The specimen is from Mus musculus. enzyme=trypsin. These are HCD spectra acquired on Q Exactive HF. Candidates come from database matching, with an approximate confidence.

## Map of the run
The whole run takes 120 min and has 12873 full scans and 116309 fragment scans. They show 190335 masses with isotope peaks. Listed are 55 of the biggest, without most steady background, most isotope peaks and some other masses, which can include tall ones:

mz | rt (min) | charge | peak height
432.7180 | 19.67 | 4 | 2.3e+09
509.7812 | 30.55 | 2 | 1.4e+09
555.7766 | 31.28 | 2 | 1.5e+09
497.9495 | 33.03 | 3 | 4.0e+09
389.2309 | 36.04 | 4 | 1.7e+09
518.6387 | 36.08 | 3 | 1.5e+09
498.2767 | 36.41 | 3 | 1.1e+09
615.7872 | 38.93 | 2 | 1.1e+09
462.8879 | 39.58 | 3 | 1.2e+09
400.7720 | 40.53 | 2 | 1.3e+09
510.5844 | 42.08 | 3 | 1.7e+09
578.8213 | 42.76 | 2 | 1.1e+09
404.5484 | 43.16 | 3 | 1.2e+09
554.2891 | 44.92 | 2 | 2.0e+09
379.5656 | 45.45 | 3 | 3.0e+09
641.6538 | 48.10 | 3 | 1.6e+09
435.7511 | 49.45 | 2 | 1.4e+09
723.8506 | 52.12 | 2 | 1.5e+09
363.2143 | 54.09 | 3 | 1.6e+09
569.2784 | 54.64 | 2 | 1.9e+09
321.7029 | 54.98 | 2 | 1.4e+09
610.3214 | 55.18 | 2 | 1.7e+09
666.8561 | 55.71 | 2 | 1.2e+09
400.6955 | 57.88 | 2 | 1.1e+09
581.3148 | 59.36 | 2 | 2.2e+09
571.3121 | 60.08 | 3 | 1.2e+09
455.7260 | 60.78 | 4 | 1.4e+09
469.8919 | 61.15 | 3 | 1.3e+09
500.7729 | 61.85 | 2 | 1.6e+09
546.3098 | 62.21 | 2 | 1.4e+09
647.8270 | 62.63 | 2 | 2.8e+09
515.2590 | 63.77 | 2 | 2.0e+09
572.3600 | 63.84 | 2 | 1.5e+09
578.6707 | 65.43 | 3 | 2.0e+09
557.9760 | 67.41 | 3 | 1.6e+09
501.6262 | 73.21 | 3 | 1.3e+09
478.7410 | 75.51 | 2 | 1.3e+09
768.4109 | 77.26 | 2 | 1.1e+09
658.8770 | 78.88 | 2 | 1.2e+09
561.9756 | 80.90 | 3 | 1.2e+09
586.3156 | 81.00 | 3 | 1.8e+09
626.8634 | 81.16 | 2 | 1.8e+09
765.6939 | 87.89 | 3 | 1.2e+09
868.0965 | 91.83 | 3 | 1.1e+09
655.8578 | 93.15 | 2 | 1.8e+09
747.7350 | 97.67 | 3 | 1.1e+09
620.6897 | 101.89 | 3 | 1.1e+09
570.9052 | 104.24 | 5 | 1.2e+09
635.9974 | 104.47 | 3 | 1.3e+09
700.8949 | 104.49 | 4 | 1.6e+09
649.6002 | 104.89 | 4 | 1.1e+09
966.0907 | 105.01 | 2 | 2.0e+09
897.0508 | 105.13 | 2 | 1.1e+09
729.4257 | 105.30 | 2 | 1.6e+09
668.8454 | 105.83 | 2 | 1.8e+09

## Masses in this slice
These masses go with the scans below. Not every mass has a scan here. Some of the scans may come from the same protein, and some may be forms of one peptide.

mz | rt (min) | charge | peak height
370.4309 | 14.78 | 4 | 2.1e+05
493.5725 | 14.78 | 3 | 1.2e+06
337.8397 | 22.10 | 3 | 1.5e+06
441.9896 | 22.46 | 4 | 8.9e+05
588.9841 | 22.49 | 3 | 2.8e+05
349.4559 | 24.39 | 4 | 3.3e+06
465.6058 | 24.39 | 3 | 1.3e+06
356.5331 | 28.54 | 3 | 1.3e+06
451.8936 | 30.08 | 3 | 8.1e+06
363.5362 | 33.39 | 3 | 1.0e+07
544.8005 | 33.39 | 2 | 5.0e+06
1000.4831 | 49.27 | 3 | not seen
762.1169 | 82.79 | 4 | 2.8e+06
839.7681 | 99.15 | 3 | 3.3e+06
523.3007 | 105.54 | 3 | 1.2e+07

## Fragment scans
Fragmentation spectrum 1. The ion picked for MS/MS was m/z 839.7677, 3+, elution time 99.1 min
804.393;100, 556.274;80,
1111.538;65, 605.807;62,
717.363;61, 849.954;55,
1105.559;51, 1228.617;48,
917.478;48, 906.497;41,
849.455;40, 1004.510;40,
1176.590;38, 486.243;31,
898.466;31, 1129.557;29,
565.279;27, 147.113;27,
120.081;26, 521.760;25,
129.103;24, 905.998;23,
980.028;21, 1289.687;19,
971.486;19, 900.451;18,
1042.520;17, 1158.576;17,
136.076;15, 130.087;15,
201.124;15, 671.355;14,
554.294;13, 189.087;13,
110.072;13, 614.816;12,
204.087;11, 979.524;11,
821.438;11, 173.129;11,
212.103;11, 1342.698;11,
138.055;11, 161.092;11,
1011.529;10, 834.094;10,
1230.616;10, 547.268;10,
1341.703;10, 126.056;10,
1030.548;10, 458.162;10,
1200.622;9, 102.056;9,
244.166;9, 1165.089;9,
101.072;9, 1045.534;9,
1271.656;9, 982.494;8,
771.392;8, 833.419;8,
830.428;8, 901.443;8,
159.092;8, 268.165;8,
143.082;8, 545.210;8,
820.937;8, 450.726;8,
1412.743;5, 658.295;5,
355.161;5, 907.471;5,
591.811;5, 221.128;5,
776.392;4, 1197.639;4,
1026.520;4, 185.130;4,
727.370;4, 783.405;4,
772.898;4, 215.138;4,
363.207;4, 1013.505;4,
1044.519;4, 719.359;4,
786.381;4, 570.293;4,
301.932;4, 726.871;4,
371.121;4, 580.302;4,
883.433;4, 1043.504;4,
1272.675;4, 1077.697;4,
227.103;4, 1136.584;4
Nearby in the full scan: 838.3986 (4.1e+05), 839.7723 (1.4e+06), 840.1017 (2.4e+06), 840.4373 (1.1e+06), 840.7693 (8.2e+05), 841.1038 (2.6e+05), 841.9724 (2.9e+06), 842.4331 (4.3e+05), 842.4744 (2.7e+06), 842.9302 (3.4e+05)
Annotation: y1 +K at 147.113, y3 +CI at 363.207, y6 +PEQ at 717.363, y7 +S at 804.393, y8 +I at 917.478, y9 +S at 1004.510, y10 +T at 1105.559, y11 +A at 1176.590, y12 +L at 1289.687, b8 at 900.451, b8(2+) at 450.726, b9 +A at 971.486, b9(2+) at 486.243, b10 +A at 1042.520, b10(2+) at 521.760, b11 +S at 1129.557, b11(2+) at 565.279, b12 +V at 1228.617, b12(2+) at 614.816, b13 +L at 1341.703, b13(2+) at 671.355, b14 +A at 1412.743, y1-H2O at 129.103, y1-NH3 at 130.087, y7-H2O at 786.381, y11-H2O at 1158.576, y22-NH3(2+) at 1136.584, b5-NH3 at 554.294, b11-H2O at 1111.538, b11-H2O(2+) at 556.274, b12-H2O(2+) at 605.807, a1 at 102.056, a2 at 201.124, a12 at 1200.622, prec-NH3(3+) at 834.094, int(AA) at 143.082, int(TS-CO) at 161.092, int(LA) at 185.130, int(TS) at 189.087, int(PE) at 227.103, int(PEQ) at 355.161, Imm-Q at 101.072, b13+i at 1342.698
Likeliest peptide: EVVRSAEEAASVLATSISPEQCIK
How sure: 99%
Protein: CLIP-associating protein 2 (Clasp2, Q8BRT1)

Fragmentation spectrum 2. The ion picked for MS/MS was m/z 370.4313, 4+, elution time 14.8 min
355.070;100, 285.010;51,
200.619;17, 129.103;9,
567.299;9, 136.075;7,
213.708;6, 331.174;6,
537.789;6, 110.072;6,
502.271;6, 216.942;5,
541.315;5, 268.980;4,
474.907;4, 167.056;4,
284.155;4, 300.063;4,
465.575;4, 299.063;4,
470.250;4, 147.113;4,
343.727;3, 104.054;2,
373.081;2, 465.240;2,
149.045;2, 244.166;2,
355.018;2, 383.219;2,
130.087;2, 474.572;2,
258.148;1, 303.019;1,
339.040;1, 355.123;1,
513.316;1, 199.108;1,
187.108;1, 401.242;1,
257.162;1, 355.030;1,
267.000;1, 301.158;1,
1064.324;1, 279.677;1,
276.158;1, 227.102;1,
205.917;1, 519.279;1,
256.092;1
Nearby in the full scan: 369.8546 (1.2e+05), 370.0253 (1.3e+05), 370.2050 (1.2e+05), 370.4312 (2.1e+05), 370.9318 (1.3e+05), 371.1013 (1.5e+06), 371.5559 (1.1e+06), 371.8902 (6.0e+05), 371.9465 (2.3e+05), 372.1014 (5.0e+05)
Annotation: y1 +K at 147.113, y6(2+) at 343.727, y7(2+) +D at 401.242, y9(2+) +SD at 502.271, y10(2+) +A at 537.789, y1-H2O at 129.103, y1-NH3 at 130.087, Imm-M at 104.054
Likeliest peptide: MDGTASDDGRVRAK
How sure: 90%
Protein: CLIP-associating protein 2 (Clasp2, Q8BRT1)

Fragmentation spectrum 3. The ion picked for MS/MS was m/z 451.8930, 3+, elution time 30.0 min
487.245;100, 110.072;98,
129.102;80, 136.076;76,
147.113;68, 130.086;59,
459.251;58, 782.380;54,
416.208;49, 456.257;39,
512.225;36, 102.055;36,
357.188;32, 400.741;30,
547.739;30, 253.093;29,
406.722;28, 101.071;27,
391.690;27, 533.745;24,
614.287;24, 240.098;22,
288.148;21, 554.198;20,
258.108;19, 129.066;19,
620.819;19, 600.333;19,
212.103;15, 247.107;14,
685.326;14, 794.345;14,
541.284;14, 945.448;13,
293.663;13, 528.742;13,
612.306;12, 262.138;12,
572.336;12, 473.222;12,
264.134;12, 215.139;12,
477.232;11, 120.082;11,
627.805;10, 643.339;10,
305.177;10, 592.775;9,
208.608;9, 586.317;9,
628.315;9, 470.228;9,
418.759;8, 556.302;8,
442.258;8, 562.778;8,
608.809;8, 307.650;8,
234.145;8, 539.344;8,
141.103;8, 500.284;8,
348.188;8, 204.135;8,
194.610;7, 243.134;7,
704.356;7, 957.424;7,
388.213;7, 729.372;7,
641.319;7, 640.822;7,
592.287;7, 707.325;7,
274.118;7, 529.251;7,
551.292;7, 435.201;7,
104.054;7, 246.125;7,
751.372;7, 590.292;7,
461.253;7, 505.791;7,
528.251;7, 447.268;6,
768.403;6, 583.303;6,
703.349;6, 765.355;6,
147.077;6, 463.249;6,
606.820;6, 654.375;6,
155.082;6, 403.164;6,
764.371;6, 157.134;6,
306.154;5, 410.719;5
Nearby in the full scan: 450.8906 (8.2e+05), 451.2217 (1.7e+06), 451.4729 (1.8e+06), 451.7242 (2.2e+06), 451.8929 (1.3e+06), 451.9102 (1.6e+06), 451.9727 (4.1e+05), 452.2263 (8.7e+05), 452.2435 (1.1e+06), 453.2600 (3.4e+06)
Annotation: y1 +K at 147.113, y7(2+) at 400.741, y9(2+) +WD at 551.292, y10(2+) +D at 608.809, b2 +HD at 253.093, b4 +WD at 554.198, b8(2+) at 512.225, b9(2+) +A at 547.739, y1-H2O at 129.102, y1-NH3 at 130.086, Imm-Q at 101.071, Imm-H at 110.072
Likeliest peptide: HDWDQRANALK
How sure: 98%
Protein: CLIP-associating protein 2 (Clasp2, Q8BRT1)
Probably co-isolated: RMQALEQYPAHENSK (4+, m/z 451.22): y2 at 234.145, b2 at 288.148, y3 at 348.188, b3 at 416.208, y4 at 477.232, b4 at 487.245, b5 at 600.333, y5 at 614.287, y6 at 685.326, b6 at 729.372, y7 at 782.380, y8 at 945.448

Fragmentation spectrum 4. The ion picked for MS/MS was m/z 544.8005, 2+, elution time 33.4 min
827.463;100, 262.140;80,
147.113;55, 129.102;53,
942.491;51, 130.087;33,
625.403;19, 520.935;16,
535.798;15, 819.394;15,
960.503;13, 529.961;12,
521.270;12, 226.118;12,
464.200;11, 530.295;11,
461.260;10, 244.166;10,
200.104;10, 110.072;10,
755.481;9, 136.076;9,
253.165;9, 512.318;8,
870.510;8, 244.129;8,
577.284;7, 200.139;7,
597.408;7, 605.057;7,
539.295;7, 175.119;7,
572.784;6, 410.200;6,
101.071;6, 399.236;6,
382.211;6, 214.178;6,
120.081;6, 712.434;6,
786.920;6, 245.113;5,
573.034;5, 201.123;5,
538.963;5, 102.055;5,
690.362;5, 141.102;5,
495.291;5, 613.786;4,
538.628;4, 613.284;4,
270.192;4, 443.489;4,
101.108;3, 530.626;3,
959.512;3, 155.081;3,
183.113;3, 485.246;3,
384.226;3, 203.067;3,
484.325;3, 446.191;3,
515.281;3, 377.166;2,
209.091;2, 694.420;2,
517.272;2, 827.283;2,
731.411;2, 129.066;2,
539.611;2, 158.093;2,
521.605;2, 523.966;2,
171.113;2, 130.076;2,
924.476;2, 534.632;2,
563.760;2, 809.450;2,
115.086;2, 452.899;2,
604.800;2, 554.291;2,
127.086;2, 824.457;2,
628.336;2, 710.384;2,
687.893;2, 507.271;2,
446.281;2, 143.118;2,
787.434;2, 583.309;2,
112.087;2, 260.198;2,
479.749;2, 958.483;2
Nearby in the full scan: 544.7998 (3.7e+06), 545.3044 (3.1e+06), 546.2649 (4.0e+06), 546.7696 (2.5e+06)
Annotation: y1 +K at 147.113, y2 +D at 262.140, y3 +D at 377.166, y4 +S at 464.200, y5 +L at 577.284, y6 +I at 690.362, b2 +IR at 270.192, b3 +E at 399.236, b4 +I at 512.318, b5 +L at 625.403, b6 +S at 712.434, b7 +D at 827.463, b8 +D at 942.491, y1-H2O at 129.102, y1-NH3 at 130.087, y2-H2O at 244.129, y2-NH3 at 245.113, y4-H2O at 446.191, y8-NH3 at 958.483, y8-NH3(2+) at 479.749, b2-NH3 at 253.165, b3-NH3 at 382.211, b4-NH3 at 495.291, b6-H2O at 694.420, b7-H2O at 809.450, b8-H2O at 924.476, a4 at 484.325, a5 at 597.408, prec-H2O(2+) at 535.798, int(LS-H2O) at 183.113, int(LS) at 201.123, int(SD) at 203.067, Imm-K at 101.108, Imm-E at 102.055, Imm-R-NH3 at 112.087
Likeliest peptide: IREILSDDK
How sure: 99%
Protein: CLIP-associating protein 2 (Clasp2, Q8BRT1) (or a close relative)

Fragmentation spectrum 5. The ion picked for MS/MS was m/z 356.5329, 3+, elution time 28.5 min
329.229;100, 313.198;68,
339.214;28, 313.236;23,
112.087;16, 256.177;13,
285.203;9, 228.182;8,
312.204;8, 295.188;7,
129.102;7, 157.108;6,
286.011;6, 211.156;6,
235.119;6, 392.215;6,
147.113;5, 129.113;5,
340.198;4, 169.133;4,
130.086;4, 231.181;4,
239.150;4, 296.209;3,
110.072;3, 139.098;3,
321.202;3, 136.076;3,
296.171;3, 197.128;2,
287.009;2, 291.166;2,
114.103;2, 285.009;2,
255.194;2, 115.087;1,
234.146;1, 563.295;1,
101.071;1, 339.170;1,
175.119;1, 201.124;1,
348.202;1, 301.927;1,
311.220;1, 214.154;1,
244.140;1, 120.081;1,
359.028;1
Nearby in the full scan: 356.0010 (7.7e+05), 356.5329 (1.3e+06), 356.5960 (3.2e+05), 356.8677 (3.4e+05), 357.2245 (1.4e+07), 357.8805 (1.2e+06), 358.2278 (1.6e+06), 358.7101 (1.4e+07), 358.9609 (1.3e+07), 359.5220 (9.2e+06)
Annotation: y1 +K at 147.113, y2 +S at 234.146, y3 +G at 291.166, y4 +T at 392.215, b2 +PH at 235.119, b3 +L at 348.202, b5 +SQ at 563.295, y1-H2O at 129.102, y1-NH3 at 130.086, Imm-Q at 101.071, Imm-H at 110.072
Likeliest peptide: PHLSQLTGSK
How sure: 90%
Protein: CLIP-associating protein 2 (Clasp2, Q8BRT1)

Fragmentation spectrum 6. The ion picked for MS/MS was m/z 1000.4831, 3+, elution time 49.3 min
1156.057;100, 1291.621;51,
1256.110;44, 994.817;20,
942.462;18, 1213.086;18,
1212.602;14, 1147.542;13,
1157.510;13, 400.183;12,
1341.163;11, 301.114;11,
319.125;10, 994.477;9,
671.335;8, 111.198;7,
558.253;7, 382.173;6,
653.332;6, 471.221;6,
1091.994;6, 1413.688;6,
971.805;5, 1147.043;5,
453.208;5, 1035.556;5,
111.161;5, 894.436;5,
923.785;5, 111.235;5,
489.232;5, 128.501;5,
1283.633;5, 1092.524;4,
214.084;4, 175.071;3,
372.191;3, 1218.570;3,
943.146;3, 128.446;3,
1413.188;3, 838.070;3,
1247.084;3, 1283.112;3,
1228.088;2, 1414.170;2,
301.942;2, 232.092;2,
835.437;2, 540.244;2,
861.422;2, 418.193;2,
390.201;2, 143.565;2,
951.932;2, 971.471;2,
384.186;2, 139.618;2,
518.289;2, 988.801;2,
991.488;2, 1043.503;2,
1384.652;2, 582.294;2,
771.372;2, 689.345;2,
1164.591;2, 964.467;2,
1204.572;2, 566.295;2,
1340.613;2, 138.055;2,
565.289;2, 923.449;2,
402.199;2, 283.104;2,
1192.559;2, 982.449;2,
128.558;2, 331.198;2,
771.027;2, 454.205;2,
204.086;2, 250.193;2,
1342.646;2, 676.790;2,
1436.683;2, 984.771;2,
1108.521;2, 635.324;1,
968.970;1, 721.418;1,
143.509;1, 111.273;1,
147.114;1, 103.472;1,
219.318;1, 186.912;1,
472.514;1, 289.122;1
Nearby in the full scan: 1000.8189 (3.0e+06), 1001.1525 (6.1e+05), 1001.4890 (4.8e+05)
Annotation: y1 +K at 147.114, y5 at 565.289, y7 +NR at 835.437, y9 +SL at 1035.556, y9(2+) at 518.289, y10 +E at 1164.591, y17(2+) at 942.462, y19(2+) +SD at 1043.503, y21(2+) +PQ at 1156.057, y22(2+) +L at 1212.602, y23(2+) +S at 1256.110, y24(2+) +A at 1291.621, y25(2+) +V at 1341.163, y26(2+) +S at 1384.652, y26(3+) at 923.449, y27(2+) +G at 1413.188, y28(3+) +S at 971.471, b2 +SS at 175.071, b3 +G at 232.092, b4 +S at 319.125, b5 +V at 418.193, b6 +A at 489.232, b8 +SL at 689.345, y21-H2O(2+) at 1147.043, y21-NH3(2+) at 1147.542, y23-H2O(2+) at 1247.084, y24-NH3(2+) at 1283.112, b3-H2O at 214.084, b4-H2O at 301.114, b5-H2O at 400.183, b6-H2O at 471.221, b7-H2O at 558.253, b8-H2O at 671.335, b14-NH3 at 1342.646, a5 at 390.201, prec-H2O(3+) at 994.477, prec-NH3(3+) at 994.817, y26(3+)+i at 923.785, y28(3+)+i at 971.805, y27(2+)+i at 1413.688
Likeliest peptide: SSGSVASLPQSDRSSSSSQESLNRPFSSK
How sure: 99%
Protein: CLIP-associating protein 2 (Clasp2, Q8BRT1)

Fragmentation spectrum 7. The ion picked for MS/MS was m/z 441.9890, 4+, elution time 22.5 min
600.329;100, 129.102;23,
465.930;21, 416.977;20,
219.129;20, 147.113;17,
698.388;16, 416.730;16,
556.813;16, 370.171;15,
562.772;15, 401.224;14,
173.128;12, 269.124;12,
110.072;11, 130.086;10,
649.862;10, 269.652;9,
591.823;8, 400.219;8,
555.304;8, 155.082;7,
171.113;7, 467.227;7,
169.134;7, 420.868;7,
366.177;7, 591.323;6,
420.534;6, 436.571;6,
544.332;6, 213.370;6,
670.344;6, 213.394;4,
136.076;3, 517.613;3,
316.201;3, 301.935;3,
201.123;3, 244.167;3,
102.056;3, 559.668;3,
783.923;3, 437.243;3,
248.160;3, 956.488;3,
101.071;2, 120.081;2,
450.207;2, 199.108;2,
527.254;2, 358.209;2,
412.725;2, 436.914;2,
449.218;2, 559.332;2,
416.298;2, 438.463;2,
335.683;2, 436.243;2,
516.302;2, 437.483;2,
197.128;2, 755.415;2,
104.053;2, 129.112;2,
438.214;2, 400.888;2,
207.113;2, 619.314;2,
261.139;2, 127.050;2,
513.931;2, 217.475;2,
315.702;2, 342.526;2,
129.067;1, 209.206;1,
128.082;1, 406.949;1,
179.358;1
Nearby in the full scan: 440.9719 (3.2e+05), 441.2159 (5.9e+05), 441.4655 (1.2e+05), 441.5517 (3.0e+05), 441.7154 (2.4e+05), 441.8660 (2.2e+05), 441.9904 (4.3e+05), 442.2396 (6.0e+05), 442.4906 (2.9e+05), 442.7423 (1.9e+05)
Annotation: y1 +K at 147.113, y2 +P at 244.167, y4 +GG at 358.209, y8 at 670.344, y8(2+) at 335.683, y12(2+) at 556.813, y13(2+) +S at 600.329, y14(2+) +V at 649.862, y15(2+) +P at 698.388, y15(3+) at 465.930, y16(2+) +N at 755.415, y17(2+) +G at 783.923, y18(3+) +P at 555.304, y18(4+) at 416.730, b2 +TP at 199.108, b4 +GN at 370.171, b5 +P at 467.227, y1-H2O at 129.102, y1-NH3 at 130.086, y13-H2O(2+) at 591.323, y13-NH3(2+) at 591.823, b5-H2O at 449.218, a2 at 171.113, prec-H2O(4+) at 437.483, int(AG-CO) at 101.071, int(AG) at 129.067, int(PG) at 155.082, int(PV-CO) at 169.134, int(PV) at 197.128, int(PGN) at 269.124, int(PGNP) at 366.177, Imm-R at 129.112, y18(4+)+i at 416.977
Likeliest peptide: TPGNPVSSARKPGSAGGPK
How sure: 99%
Protein: CLIP-associating protein 2 (Clasp2, Q8BRT1)

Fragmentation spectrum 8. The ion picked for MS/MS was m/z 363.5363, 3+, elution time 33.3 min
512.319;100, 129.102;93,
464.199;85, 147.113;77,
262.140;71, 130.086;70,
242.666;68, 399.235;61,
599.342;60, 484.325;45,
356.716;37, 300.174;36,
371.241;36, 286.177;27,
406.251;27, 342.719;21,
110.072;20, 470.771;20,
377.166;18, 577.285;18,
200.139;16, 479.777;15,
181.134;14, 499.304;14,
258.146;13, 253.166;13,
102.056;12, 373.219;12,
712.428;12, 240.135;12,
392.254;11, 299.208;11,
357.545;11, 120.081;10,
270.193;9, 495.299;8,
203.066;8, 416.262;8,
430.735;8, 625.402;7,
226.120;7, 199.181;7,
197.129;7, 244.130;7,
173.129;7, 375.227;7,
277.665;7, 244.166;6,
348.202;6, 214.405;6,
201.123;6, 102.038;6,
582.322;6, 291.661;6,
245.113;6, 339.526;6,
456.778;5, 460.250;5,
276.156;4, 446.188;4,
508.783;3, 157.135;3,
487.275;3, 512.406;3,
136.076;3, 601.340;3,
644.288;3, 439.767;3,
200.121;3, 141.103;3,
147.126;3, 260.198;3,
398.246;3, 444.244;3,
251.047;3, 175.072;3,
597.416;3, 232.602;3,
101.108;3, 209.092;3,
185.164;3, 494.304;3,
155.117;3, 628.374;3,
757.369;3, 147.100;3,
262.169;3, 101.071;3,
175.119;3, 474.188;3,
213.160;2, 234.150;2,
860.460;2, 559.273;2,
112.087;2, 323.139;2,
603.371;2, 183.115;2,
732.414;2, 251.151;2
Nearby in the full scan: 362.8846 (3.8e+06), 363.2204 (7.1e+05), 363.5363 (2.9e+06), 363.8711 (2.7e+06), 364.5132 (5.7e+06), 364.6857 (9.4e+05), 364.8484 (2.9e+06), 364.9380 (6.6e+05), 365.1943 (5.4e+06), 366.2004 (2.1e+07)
Same neutral mass as scan 4, in a different charge state and at about the same time. Shared peaks include that scan's b4, b5, b6, y1, y2, y3, y4 and y5.
Annotation: y1 +K at 147.113, y2 +D at 262.140, y3 +D at 377.166, y4 +S at 464.199, y4(2+) at 232.602, y5 +L at 577.285, b2 +IR at 270.193, b3 +E at 399.235, b3(2+) at 200.121, b4 +I at 512.319, b5 +L at 625.402, b6 +S at 712.428, b6(2+) at 356.716, y1-H2O at 129.102, y1-NH3 at 130.086, y2-H2O at 244.130, y2-NH3 at 245.113, y4-H2O at 446.188, y5-H2O at 559.273, b2-NH3 at 253.166, b4-H2O at 494.304, b4-NH3 at 495.299, a3 at 371.241, a4 at 484.325, int(LS-CO) at 173.129, int(SD-CO) at 175.072, int(LS-H2O) at 183.115, int(LS) at 201.123, int(SD) at 203.066, Imm-K at 101.108, Imm-E at 102.056, Imm-R-NH3 at 112.087
Likeliest peptide: IREILSDDK
How sure: 99%
Protein: CLIP-associating protein 2 (Clasp2, Q8BRT1) (or a close relative)

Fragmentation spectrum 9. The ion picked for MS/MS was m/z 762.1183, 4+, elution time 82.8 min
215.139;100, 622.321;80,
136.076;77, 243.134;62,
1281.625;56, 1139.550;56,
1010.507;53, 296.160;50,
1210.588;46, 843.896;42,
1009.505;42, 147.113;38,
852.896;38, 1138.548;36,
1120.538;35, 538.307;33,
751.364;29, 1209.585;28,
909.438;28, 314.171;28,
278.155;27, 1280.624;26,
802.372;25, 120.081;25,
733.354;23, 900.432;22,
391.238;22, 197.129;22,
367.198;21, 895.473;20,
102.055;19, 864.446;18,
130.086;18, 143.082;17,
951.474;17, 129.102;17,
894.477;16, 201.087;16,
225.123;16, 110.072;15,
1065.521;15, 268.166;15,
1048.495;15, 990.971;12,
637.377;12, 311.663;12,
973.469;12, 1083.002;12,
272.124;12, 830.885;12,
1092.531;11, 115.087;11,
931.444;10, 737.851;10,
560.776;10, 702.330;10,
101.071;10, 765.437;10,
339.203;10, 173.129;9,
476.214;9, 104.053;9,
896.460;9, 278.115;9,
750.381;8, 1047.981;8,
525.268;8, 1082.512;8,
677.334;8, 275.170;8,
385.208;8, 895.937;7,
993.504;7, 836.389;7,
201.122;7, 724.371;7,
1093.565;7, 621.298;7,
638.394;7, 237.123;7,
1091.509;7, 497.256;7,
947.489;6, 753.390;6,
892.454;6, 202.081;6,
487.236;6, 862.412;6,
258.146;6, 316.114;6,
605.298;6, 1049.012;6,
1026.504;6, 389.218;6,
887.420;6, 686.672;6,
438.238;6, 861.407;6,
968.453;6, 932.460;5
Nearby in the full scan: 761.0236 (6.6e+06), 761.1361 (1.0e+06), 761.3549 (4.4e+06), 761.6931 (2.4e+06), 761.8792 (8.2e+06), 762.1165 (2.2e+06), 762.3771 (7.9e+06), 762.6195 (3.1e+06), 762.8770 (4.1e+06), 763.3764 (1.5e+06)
Annotation: y1 +K at 147.113, y2 +Q at 275.170, y3 +Y at 438.238, y4 +S at 525.268, y5 +P at 622.321, y5(2+) at 311.663, y6 +E at 751.364, y7 +L at 864.446, y8 +S at 951.474, y9 +N at 1065.521, b8 at 973.469, b8(2+) at 487.236, b9 +F at 1120.538, b9(2+) at 560.776, b12(2+) +PGE at 702.330, b13(2+) +A at 737.851, b14(2+) +E at 802.372, b15(2+) +T at 852.896, b16(2+) +L at 909.438, b17(2+) +Y at 990.971, b18(2+) +N at 1047.981, b19(2+) +S at 1091.509, y1-H2O at 129.102, y1-NH3 at 130.086, y2-NH3 at 258.146, y5-NH3 at 605.298, y6-H2O at 733.354, y9-NH3 at 1048.495, y10-H2O at 1210.588, b15-H2O(2+) at 843.896, b16-H2O(2+) at 900.432, b19-H2O(2+) at 1082.512, b19-NH3(2+) at 1083.002, a2 at 237.123, int(SL-CO) at 173.129, int(TL-H2O) at 197.129, int(EA) at 201.087, int(SL) at 201.122, int(NS) at 202.081, int(TL) at 215.139, int(YN) at 278.115, int(PSYQ) at 476.214, Imm-Q at 101.071, Imm-E at 102.055, Imm-M at 104.053, Imm-H at 110.072, Imm-F at 120.081, Imm-Y at 136.076
Likeliest peptide: TYMGLRNHFPGEAETLYNSLEPSYQK
How sure: 99%
Protein: CLIP-associating protein 2 (Clasp2, Q8BRT1)
Probably co-isolated: ELAAEDEQVFLMK (2+, m/z 761.88): b2 at 243.134, y2 at 278.155, b3 at 314.171, b4 at 385.208, y3 at 391.238, y4 at 538.307, y5 at 637.377, y6 at 765.437, y7 at 894.477, y8 at 1009.505, y9 at 1138.548, y10 at 1209.585, y11 at 1280.624

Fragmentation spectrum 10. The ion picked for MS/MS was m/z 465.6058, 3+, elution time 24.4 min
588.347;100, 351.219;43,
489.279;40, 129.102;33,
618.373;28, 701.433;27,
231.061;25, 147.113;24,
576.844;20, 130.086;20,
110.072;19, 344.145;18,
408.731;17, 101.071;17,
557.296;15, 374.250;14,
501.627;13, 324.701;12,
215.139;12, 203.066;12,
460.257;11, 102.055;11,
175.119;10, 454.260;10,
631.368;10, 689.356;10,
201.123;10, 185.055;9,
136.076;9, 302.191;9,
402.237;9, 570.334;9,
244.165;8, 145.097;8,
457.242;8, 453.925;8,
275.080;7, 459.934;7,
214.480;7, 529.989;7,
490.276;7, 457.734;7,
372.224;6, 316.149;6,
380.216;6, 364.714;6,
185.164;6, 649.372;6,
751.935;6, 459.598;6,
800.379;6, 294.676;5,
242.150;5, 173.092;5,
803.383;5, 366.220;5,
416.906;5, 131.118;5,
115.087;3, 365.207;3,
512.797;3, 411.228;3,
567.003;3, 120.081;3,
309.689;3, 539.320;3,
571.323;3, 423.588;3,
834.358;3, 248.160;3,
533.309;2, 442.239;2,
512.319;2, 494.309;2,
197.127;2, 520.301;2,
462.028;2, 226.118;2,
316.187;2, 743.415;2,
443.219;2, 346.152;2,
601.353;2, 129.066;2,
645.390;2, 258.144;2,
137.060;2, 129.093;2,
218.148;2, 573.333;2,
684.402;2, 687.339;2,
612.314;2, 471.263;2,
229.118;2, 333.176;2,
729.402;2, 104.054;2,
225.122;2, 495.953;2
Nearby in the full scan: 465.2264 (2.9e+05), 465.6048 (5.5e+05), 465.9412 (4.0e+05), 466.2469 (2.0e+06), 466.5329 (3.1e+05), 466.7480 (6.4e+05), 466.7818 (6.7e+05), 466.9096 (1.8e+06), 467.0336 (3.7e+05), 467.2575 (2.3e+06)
Annotation: y1 +K at 147.113, y5 at 618.373, y5(2+) at 309.689, y8(2+) +RHQ at 520.301, y9(2+) +L at 576.844, b4 at 512.319, b5 +H at 649.372, y1-H2O at 129.102, y1-NH3 at 130.086, y5-NH3 at 601.353, y6-NH3 at 729.402, y6-NH3(2+) at 365.207, b2-H2O at 225.122, b4-H2O at 494.309, b5-H2O at 631.368, b5-H2O(2+) at 316.187, b6-H2O(2+) at 380.216, a1 at 102.055, a2 at 215.139, prec-H2O(3+) at 459.598, prec-NH3(3+) at 459.934, Imm-Q at 101.071, Imm-H at 110.072, Imm-F at 120.081
Likeliest peptide: EILRHQPARFK
How sure: 95%
Protein: CLIP-associating protein 2 (Clasp2, Q8BRT1)

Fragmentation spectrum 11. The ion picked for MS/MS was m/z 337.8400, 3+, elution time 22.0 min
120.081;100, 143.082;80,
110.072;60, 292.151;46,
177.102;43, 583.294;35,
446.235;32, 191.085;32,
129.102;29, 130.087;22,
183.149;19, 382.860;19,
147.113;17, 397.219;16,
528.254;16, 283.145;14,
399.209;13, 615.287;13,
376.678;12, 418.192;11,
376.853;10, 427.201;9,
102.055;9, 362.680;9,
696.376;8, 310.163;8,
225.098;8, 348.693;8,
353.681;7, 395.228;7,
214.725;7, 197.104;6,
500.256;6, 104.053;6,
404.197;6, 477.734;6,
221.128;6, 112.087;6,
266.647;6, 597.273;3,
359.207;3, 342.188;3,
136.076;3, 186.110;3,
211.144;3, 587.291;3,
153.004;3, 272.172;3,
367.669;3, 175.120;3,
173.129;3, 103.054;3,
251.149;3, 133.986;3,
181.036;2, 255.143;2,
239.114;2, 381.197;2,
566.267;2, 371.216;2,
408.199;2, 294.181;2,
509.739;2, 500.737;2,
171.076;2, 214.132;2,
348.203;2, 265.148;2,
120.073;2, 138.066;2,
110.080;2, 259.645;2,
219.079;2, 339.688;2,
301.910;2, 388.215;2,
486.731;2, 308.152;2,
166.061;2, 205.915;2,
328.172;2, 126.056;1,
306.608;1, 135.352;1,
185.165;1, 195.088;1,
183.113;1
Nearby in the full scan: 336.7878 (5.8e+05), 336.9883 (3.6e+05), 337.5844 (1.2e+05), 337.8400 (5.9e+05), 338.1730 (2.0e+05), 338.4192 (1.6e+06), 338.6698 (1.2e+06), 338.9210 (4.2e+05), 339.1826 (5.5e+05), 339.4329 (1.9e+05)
Annotation: y1 +R at 175.120, y2 +P at 272.172, y3 +S at 359.207, y4 +S at 446.235, y5 +H at 583.294, y5(2+) at 292.151, y6 +L at 696.376, y6(2+) at 348.693, y7(2+) +P at 397.219, y7(3+) at 265.148, b2 +SM at 219.079, y2-NH3 at 255.143, y5-H2O(2+) at 283.145, y6-H2O(2+) at 339.688, y7-H2O(2+) at 388.215, a2 at 191.085, int(PLH) at 348.203, Imm-M at 104.053, Imm-H at 110.072, Imm-R-NH3 at 112.087
Likeliest peptide: SMPLHSSPR
How sure: 99%
Protein: CLIP-associating protein 2 (Clasp2, Q8BRT1)

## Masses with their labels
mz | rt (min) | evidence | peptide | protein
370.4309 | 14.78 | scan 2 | MDGTASDDGRVRAK | Clasp2
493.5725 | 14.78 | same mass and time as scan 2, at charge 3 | MDGTASDDGRVRAK | Clasp2
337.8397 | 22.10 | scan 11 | SMPLHSSPR | Clasp2
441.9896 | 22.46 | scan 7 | TPGNPVSSARKPGSAGGPK | Clasp2
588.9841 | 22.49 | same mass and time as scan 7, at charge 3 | TPGNPVSSARKPGSAGGPK | Clasp2
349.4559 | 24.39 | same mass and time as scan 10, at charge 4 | EILRHQPARFK | Clasp2
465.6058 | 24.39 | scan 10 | EILRHQPARFK | Clasp2
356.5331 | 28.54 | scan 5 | PHLSQLTGSK | Clasp2
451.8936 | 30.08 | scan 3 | HDWDQRANALK | Clasp2
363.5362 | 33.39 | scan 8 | IREILSDDK | Clasp2 (or a close relative)
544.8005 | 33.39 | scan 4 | IREILSDDK | Clasp2 (or a close relative)
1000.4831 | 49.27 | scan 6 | SSGSVASLPQSDRSSSSSQESLNRPFSSK | Clasp2
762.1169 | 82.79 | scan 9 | TYMGLRNHFPGEAETLYNSLEPSYQK | Clasp2
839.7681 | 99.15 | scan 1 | EVVRSAEEAASVLATSISPEQCIK | Clasp2
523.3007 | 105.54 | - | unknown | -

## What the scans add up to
- Scans 1, 2, 3, 4, 5, 6, 7, 8, 9, 10 and 11: 10 peptides of CLIP-associating protein 2 (Clasp2, Q8BRT1). These scans cover residues 40-58, 101-120, 283-308, 316-344, 421-434, 999-1007, 1120-1130, 1150-1173 and 1249-1258 of its 1286 residues. 1 of the peptides could also come from a close relative.